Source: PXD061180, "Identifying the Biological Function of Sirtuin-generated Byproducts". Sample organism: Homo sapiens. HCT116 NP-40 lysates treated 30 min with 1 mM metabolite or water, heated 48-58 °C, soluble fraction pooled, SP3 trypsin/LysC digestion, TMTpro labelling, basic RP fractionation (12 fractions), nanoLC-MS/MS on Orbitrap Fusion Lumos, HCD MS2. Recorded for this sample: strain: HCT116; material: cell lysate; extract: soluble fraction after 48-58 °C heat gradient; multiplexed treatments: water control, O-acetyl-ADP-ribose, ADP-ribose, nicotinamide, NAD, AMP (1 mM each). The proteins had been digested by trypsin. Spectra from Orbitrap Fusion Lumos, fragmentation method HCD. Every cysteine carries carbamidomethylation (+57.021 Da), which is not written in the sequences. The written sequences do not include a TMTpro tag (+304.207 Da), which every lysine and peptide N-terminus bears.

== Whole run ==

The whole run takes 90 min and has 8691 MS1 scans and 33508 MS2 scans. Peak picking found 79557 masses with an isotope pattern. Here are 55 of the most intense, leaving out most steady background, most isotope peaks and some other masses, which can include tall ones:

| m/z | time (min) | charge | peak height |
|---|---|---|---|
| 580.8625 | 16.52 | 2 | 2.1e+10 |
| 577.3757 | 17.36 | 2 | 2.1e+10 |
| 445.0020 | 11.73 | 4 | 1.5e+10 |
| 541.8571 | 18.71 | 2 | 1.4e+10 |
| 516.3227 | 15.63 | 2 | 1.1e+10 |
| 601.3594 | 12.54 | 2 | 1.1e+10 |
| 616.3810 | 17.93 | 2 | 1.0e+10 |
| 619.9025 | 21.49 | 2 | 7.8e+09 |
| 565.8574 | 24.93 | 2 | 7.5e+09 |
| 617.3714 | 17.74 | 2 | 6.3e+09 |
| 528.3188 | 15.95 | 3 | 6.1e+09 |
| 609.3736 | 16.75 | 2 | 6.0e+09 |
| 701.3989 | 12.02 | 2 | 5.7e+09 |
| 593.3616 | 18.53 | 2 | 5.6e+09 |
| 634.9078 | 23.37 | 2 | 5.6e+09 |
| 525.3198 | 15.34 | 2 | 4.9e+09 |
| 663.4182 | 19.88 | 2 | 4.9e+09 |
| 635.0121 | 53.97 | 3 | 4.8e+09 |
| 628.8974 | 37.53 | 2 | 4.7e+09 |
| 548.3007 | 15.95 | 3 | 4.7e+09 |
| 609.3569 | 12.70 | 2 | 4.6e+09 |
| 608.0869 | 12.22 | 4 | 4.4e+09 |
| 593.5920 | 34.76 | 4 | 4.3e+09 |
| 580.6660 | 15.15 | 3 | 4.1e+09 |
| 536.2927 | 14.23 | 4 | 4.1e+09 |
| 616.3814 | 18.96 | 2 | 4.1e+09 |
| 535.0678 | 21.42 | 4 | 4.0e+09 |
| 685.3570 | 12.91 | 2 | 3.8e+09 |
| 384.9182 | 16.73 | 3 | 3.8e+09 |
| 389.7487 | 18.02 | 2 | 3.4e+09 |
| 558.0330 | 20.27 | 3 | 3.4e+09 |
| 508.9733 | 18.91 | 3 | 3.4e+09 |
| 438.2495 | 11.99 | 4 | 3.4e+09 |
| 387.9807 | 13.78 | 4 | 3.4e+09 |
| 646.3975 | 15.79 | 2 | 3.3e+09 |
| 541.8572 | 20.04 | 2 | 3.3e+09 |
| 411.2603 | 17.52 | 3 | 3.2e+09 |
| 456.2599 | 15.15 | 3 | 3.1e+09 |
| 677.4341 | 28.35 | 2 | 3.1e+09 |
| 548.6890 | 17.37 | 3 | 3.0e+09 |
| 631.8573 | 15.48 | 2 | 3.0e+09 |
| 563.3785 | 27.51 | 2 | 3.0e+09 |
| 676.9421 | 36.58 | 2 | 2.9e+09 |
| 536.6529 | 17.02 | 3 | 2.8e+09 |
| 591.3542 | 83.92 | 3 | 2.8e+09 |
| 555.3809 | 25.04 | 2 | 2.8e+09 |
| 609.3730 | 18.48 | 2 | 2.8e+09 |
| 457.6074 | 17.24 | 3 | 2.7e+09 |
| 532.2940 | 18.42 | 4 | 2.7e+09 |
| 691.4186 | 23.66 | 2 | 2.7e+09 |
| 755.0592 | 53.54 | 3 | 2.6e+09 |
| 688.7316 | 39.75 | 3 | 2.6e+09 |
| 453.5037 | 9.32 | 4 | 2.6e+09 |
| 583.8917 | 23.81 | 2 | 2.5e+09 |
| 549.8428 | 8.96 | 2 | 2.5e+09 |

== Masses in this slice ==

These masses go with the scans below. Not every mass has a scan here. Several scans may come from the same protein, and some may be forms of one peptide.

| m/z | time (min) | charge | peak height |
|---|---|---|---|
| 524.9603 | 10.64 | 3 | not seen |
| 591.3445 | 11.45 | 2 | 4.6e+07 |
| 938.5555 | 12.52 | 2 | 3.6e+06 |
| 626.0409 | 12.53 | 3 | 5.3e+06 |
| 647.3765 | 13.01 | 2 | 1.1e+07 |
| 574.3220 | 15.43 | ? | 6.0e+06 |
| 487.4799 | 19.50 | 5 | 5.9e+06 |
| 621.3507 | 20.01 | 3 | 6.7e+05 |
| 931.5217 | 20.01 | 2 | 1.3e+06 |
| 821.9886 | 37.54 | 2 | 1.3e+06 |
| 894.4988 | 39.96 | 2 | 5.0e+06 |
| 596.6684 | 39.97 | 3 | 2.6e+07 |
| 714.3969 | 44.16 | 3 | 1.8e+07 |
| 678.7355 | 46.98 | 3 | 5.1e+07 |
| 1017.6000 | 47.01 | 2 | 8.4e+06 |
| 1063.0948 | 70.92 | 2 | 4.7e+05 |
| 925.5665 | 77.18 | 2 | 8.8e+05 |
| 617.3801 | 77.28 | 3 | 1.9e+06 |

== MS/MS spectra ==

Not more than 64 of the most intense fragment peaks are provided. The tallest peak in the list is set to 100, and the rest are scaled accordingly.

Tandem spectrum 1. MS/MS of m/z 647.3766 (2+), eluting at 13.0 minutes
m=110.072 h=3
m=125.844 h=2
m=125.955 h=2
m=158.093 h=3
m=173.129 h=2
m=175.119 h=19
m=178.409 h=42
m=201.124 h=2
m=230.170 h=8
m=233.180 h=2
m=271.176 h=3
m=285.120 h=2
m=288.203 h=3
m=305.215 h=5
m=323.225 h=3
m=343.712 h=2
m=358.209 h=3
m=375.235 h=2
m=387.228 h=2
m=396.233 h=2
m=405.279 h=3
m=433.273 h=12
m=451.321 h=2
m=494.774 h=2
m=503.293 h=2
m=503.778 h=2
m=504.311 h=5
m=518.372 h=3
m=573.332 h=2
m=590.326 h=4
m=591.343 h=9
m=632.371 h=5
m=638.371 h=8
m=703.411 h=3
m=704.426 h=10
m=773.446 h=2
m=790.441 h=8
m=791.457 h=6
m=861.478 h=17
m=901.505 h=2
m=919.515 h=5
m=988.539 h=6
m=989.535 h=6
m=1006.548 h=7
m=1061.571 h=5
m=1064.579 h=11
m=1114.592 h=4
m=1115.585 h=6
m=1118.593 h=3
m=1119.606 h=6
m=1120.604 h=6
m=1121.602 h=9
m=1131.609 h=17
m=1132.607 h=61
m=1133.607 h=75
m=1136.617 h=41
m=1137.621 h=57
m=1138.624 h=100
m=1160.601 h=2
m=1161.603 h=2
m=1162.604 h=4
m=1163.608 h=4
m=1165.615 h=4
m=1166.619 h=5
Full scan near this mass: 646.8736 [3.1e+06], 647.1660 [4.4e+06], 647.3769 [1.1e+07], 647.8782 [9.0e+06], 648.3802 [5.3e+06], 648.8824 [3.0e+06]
Identified fragments:
175.12	y1
288.20	y2
375.24	y3
503.29	y4
590.33	y5
703.41	y6
790.44	y7
861.48	y8
433.27	b1
504.31	b2
591.34	b3
704.43	b4
791.46	b5
919.52	b6
1006.55	b7
158.09	y1-17
271.18	y2-17
358.21	y3-17
573.33	b3-18
773.45	b5-18
901.51	b6-18
988.54	b7-18
405.28	a1
638.37	prec-18(2+)
305.22	tag ion
989.54	b7-18 M+1
Potential peptides:
  QASLSQSIR (99%)

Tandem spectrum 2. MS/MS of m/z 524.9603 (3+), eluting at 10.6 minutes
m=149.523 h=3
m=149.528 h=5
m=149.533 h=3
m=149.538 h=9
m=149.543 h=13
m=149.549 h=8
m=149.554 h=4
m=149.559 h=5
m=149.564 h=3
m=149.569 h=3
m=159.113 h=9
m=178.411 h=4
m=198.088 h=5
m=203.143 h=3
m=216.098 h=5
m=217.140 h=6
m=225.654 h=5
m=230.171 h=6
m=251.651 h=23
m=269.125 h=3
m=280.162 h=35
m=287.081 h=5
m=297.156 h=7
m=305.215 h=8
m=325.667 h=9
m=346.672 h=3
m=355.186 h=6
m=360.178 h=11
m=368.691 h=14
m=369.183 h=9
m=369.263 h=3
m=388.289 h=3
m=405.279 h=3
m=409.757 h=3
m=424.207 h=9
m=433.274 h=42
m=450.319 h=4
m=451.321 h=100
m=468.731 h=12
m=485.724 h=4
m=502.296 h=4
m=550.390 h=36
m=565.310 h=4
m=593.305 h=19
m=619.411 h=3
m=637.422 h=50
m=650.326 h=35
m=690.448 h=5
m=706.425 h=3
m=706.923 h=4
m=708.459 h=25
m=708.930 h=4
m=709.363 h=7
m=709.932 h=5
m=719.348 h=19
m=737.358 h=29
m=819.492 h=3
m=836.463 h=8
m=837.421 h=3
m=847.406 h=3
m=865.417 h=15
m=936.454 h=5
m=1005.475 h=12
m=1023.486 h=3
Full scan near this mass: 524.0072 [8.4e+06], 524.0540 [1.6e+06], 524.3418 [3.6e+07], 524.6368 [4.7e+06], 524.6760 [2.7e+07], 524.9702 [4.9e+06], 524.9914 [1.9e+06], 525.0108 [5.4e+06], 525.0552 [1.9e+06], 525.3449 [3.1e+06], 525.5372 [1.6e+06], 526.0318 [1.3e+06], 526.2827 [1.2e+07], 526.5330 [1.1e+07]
Identified fragments:
451.32	y1
550.39	y2
637.42	y3
708.46	y4
433.27	b1
593.31	b2
650.33	b3
737.36	b4
865.42	b5
936.45	b6
1023.49	b7
619.41	y3-18
690.45	y4-18
819.49	y5-17
409.76	y5-18(2+)
719.35	b4-18
847.41	b5-18
1005.48	b7-18
405.28	a1
565.31	a2
709.36	a4
837.42	a5
198.09	SQ-18 internal
216.10	SQ internal
305.22	tag ion
Potential peptides:
  QCGSQASVK (99%)

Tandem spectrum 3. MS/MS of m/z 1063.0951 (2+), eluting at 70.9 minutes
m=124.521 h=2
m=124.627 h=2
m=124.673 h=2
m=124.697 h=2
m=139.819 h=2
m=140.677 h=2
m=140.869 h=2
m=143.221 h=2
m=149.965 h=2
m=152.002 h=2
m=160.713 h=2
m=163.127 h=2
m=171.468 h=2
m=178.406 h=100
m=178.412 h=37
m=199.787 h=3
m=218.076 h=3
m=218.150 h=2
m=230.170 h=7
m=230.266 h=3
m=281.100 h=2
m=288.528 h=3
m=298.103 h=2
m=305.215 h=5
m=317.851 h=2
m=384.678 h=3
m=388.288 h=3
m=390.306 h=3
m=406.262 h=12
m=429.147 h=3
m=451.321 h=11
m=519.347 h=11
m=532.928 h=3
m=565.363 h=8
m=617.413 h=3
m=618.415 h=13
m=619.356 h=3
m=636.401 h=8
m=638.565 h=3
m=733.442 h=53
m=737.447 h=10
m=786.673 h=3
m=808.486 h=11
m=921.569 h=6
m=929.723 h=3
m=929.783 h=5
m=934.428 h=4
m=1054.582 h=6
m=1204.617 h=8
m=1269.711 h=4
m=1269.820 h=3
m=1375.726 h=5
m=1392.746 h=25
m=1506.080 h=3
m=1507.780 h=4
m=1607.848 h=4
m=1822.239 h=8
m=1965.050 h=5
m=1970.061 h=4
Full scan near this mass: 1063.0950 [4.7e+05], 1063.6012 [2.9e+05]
Identified fragments:
451.32	y1
565.36	y2
636.40	y3
737.45	y4
808.49	y5
921.57	y6
1392.75	y10
1507.78	y11
406.26	b1
519.35	b2
618.42	b3
733.44	b4
1204.62	b8
1375.73	y10-17
1054.58	prec-17(2+)
305.22	tag ion
Potential peptides:
  TLVDPENMLATANK (99%)

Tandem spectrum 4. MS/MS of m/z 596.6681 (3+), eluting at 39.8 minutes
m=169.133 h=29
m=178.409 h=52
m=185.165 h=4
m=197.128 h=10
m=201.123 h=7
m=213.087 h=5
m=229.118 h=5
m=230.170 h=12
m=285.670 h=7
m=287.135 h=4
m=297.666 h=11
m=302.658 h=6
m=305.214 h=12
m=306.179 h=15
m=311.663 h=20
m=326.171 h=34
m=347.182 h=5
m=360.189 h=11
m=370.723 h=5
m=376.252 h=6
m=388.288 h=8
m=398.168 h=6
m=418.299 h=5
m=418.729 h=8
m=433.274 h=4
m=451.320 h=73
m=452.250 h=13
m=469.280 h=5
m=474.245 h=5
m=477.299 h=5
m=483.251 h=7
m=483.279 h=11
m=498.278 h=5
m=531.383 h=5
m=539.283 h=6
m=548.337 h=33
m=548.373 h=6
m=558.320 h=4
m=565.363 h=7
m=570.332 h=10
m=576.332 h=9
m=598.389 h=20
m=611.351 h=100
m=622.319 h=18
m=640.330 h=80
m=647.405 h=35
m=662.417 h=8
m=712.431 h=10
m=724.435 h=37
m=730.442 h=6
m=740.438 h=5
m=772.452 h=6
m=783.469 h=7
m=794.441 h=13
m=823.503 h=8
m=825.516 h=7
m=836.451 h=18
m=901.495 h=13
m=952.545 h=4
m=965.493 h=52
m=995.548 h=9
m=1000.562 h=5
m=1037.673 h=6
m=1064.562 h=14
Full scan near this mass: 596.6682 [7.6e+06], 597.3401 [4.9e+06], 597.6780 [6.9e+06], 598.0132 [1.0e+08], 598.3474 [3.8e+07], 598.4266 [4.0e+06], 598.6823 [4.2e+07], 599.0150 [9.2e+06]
Identified fragments:
451.32	y1
611.35	y2
306.18	y2(2+)
724.44	y3
823.50	y4
952.55	y5
452.25	b1
539.28	b2
640.33	b3
836.45	b5
965.49	b6
1064.56	b7
297.67	y2-17(2+)
576.33	b3-64
622.32	b3-18
772.45	b5-64
901.50	b6-64
1000.56	b7-64
169.13	PV-28 internal
197.13	PV internal
201.12	VE-28 internal
229.12	VE internal
326.17	PVE internal
305.21	tag ion
Potential peptides:
  M(+15.99)STPVEVLCK (99%)

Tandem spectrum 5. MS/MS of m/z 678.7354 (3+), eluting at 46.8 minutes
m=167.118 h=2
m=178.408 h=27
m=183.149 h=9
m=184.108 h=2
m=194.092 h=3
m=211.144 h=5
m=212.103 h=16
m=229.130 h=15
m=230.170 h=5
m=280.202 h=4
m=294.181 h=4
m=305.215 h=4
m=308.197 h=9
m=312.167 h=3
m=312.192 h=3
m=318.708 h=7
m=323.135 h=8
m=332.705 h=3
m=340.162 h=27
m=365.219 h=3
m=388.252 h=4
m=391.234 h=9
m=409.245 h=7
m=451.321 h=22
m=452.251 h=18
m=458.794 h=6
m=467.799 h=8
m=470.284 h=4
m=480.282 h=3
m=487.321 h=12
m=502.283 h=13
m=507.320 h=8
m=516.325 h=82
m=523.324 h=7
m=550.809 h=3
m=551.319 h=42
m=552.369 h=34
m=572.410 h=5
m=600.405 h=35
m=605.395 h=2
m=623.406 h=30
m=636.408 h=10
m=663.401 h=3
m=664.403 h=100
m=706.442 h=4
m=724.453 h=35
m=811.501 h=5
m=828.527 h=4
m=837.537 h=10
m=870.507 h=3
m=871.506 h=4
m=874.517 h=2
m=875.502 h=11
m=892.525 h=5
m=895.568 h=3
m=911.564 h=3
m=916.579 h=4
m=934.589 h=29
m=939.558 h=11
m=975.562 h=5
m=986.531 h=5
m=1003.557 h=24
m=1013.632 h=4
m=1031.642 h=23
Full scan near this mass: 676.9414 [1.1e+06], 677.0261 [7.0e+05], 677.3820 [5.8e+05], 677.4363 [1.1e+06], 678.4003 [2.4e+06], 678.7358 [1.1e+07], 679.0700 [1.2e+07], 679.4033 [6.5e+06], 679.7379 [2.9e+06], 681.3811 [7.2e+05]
Identified fragments:
451.32	y1
552.37	y2
623.41	y3
724.45	y4
837.54	y5
934.59	y6
467.80	y6(2+)
1031.64	y7
516.33	y7(2+)
452.25	b1
551.32	b2
664.40	b3
875.50	b5
1003.56	b6
605.40	y3-18
706.44	y4-18
916.58	y6-18
458.79	y6-18(2+)
1013.63	y7-18
507.32	y7-18(2+)
487.32	b2-64
600.41	b3-64
811.50	b5-64
939.56	b6-64
986.53	b6-17
523.32	a2
636.41	a3
975.56	a6
183.15	IP-28 internal
184.11	PN-28 internal
211.14	IP internal
212.10	PN internal
294.18	PLT-18 internal
308.20	PPL internal
312.19	PLT internal
340.16	PNQ internal
409.25	PPLT internal
480.28	PPLTA internal
305.22	tag ion
Potential peptides:
  M(+15.99)VIPNQPPLTATK (99%)

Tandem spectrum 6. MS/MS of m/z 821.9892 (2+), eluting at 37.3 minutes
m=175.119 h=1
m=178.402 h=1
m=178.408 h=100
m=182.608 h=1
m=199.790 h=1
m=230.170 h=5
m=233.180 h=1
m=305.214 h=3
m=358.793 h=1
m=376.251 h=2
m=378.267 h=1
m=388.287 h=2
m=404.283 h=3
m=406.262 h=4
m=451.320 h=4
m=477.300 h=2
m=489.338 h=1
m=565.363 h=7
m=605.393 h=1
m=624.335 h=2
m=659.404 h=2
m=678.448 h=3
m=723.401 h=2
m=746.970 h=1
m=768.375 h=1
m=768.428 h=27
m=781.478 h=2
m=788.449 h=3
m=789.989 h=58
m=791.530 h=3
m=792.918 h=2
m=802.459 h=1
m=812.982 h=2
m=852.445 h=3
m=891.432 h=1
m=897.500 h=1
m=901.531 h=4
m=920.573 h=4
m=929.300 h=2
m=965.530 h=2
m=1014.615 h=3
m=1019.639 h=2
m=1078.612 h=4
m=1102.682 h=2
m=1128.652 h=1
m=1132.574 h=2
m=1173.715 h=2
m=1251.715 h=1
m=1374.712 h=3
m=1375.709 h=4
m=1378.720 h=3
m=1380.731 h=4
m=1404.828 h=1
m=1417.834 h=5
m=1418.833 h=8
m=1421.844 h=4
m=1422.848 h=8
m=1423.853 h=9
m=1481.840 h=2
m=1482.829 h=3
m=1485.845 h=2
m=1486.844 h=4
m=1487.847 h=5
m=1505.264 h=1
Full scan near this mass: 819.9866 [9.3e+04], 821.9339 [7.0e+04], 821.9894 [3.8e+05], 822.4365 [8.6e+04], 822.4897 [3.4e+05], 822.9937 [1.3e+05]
Identified fragments:
451.32	y1
565.36	y2
678.45	y3
791.53	y4
920.57	y5
1019.64	y6
406.26	b1
477.30	b2
624.34	b3
723.40	b4
852.45	b5
965.53	b6
1078.61	b7
1102.68	y7-64
1173.72	y8-64
659.40	b4-64
788.45	b5-64
901.53	b6-64
1014.62	b7-64
1128.65	b8-64
378.27	a1
789.99	prec-64(2+)
812.98	prec-18(2+)
305.21	tag ion
Potential peptides:
  TAM(+15.99)VELINK (90%)

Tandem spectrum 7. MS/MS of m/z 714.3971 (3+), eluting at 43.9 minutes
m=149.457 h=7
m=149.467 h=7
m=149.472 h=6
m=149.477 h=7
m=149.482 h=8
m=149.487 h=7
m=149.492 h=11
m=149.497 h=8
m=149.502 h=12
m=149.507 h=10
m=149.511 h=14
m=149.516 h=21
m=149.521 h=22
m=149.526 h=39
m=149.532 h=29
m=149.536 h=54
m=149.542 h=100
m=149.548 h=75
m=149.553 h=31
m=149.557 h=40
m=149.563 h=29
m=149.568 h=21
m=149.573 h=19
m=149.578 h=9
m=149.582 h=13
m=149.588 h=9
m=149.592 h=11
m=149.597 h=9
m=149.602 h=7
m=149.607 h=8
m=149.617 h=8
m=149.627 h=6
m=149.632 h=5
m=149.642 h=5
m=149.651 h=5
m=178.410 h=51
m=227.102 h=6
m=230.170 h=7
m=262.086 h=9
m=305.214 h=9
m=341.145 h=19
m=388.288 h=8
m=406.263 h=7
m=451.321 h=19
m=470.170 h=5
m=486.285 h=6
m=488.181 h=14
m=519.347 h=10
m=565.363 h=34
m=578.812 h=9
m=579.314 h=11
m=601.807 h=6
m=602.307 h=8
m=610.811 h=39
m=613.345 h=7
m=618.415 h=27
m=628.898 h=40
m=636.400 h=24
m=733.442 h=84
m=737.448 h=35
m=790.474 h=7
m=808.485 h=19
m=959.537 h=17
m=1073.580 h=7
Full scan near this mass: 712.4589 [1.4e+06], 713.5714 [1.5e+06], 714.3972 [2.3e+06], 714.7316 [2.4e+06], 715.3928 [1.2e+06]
Compared with scan 3, this peptide measures about 15.99 Da heavier. The peaks in common include that scan's b2, b3, b4, y1, y2, y3, y4 and y5.
Identified fragments:
451.32	y1
565.36	y2
636.40	y3
737.45	y4
808.49	y5
579.31	y13(3+)
406.26	b1
519.35	b2
618.42	b3
733.44	b4
959.54	b6
1073.58	b7
790.47	y5-18
341.15	PEN internal
488.18	PENM(+15.99) internal
305.21	tag ion
Potential peptides:
  TLVDPENM(+15.99)LATANK (99%)

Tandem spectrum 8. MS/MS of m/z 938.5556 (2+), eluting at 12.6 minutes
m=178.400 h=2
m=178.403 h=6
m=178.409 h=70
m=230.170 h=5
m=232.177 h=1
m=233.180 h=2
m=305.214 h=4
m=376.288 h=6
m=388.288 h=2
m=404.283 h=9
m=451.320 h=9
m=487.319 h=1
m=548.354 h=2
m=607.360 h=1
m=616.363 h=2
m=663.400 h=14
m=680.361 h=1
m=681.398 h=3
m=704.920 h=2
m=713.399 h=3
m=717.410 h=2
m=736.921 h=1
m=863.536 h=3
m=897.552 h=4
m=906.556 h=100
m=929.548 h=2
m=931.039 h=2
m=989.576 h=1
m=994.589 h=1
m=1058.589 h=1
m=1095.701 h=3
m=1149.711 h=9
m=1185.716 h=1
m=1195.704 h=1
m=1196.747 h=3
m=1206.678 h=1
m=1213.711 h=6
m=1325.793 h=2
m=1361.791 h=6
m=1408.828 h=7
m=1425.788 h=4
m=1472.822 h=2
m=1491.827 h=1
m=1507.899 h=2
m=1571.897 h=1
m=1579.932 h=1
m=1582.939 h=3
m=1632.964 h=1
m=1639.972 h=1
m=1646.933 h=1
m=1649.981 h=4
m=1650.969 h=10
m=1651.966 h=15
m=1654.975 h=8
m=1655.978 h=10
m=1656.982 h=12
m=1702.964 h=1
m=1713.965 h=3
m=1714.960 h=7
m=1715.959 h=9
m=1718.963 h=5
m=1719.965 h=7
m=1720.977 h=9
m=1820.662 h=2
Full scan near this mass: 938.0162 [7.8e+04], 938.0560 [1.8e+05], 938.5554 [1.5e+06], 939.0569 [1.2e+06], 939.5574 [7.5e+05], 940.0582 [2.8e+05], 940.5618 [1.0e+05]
Identified fragments:
451.32	y1
663.40	y3
1095.70	y4
548.35	y4(2+)
1196.75	y5
1325.79	y6
1472.82	y7
736.92	y7(2+)
404.28	b1
680.36	b3
1213.71	b5
607.36	b5(2+)
1425.79	b7
713.40	b7(2+)
1408.83	y7-64
704.92	y7-64(2+)
487.32	b2-64
616.36	b3-64
717.41	b4-64
1149.71	b5-64
1195.70	b5-18
1361.79	b7-64
376.29	a1
1185.72	a5
906.56	prec-64(2+)
929.55	prec-18(2+)
305.21	tag ion
Potential peptides:
  VM(+15.99)ETKPDK (99%)

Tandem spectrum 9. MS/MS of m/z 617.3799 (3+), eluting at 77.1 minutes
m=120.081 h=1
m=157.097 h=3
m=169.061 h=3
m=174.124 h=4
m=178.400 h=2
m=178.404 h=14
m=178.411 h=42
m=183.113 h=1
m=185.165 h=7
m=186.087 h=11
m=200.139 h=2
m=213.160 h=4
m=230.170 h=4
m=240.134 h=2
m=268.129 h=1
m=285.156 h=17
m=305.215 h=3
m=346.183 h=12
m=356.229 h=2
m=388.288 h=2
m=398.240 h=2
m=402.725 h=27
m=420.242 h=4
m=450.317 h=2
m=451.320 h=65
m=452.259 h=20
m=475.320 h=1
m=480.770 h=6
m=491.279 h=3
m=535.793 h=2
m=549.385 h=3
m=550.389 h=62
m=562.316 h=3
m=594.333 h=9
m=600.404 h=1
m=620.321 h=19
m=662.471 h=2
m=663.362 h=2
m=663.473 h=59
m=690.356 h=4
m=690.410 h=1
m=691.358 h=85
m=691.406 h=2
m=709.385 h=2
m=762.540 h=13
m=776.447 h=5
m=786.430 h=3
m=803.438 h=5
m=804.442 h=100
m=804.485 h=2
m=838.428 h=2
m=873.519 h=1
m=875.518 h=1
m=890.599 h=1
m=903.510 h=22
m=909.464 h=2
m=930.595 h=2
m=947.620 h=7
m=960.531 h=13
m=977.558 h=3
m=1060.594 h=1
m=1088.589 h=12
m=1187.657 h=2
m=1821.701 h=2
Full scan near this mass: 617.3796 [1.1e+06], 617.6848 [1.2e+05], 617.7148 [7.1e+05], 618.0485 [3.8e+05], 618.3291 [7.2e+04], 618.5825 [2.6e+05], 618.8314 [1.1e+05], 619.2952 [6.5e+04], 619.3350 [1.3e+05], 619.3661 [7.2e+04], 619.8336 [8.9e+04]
Identified fragments:
451.32	y1
550.39	y2
663.47	y3
762.54	y4
890.60	y5
947.62	y6
420.24	b1
491.28	b2
620.32	b3
691.36	b4
804.44	b5
903.51	b6
960.53	b7
1088.59	b8
1187.66	b9
930.60	y6-17
786.43	b5-18
663.36	a4
776.45	a5
875.52	a6
1060.59	a8
157.10	VG internal
185.17	LV-28 internal
186.09	GQ internal
213.16	LV internal
285.16	VGQ internal
398.24	LVGQ internal
305.22	tag ion
Potential peptides:
  DAEALVGQVLVK (99%)

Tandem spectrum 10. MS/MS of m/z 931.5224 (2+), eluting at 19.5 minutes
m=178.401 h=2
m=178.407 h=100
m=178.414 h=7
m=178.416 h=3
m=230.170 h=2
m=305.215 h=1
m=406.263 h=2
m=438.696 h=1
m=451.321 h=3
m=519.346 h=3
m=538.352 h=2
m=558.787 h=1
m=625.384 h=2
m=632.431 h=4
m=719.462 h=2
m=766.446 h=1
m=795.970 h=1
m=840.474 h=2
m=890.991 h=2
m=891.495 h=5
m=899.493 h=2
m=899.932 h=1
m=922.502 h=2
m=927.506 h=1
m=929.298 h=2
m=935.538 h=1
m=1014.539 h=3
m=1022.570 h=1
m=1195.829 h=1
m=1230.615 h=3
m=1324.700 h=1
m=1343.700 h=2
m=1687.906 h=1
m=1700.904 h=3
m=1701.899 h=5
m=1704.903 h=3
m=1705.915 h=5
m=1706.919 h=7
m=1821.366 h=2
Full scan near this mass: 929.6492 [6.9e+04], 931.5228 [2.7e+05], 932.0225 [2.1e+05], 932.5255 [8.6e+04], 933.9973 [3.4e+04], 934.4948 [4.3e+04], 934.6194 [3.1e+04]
Identified fragments:
451.32	y1
538.35	y2
625.38	y3
840.47	y5
927.51	y6
1014.54	y7
1230.62	y9
1343.70	y10
406.26	b1
519.35	b2
632.43	b3
719.46	b4
935.54	b6
1022.57	b7
1324.70	b10
305.22	tag ion
Potential peptides:
  TLLSESSSQSSK (99%)

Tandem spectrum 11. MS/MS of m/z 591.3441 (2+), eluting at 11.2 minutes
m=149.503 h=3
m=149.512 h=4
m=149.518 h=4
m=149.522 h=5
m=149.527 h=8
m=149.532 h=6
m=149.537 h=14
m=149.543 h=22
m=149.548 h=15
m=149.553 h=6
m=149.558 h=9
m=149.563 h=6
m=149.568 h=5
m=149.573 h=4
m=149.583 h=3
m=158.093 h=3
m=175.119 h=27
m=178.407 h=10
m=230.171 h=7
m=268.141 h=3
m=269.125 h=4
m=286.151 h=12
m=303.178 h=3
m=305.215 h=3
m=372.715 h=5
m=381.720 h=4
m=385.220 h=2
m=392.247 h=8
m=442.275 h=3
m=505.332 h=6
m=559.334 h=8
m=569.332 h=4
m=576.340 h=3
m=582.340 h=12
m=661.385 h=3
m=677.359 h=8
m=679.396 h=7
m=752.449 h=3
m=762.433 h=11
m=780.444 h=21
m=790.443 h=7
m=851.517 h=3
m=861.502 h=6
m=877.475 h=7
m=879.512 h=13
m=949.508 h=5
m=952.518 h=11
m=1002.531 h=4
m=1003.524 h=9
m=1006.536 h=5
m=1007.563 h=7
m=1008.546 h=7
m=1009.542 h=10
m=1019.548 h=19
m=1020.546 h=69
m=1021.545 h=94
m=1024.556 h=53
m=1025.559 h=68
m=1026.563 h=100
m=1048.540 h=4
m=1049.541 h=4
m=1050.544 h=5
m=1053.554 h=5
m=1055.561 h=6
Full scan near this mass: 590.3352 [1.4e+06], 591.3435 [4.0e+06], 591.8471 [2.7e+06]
Identified fragments:
175.12	y1
303.18	y2
677.36	y6
790.44	y7
392.25	b1
505.33	b2
679.40	b4
780.44	b5
879.51	b6
1007.56	b7
158.09	y1-17
286.15	y2-17
385.22	y3-17
661.39	b4-18
762.43	b5-18
861.50	b6-18
752.45	a5
851.52	a6
582.34	prec-18(2+)
305.22	tag ion
Potential peptides:
  SISSTVQR (99%)

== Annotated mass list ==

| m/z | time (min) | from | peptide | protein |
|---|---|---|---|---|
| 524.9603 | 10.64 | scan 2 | QCGSQASVK | COG2 |
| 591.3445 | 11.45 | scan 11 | SISSTVQR | RHBDF2 |
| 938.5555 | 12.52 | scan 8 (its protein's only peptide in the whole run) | VM(+15.99)ETKPDK | UFD1 (rests on one peptide) |
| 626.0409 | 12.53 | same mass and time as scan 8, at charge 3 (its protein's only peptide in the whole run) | VM(+15.99)ETKPDK | UFD1 (rests on one peptide) |
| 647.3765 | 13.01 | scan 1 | QASLSQSIR | RHBDF2 |
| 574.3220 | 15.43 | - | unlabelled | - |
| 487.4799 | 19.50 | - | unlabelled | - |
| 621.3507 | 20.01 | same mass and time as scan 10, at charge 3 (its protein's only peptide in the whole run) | TLLSESSSQSSK | USP24 (rests on one peptide) |
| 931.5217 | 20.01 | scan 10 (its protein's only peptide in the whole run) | TLLSESSSQSSK | USP24 (rests on one peptide) |
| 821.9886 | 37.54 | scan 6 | TAM(+15.99)VELINK | COG2 |
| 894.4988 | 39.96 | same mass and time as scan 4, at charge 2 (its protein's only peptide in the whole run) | M(+15.99)STPVEVLCK | CSNK1A1L (or a close relative) (rests on one peptide) |
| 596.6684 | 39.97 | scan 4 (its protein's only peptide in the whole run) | M(+15.99)STPVEVLCK | CSNK1A1L (or a close relative) (rests on one peptide) |
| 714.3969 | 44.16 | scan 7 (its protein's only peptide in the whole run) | TLVDPENM(+15.99)LATANK | PPP4R3A (rests on one peptide) |
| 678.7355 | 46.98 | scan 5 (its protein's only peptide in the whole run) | M(+15.99)VIPNQPPLTATK | LPP (rests on one peptide) |
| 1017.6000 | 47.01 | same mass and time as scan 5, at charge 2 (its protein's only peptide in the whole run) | M(+15.99)VIPNQPPLTATK | LPP (rests on one peptide) |
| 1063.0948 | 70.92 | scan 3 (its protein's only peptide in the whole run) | TLVDPENMLATANK | PPP4R3A (rests on one peptide) |
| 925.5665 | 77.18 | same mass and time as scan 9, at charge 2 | DAEALVGQVLVK | COG2 |
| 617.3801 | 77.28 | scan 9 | DAEALVGQVLVK | COG2 |

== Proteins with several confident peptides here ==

- Scans 1 and 11: 2 peptides of Inactive rhomboid protein 2 (RHBDF2, Q6PJF5). These scans cover residues 111-119 and 385-392 of its 856 residues.
- Scans 2, 6 and 9: 3 peptides of Conserved oligomeric Golgi complex subunit 2 (COG2, Q14746). These scans cover residues 58-66, 242-253 and 357-365 of its 738 residues.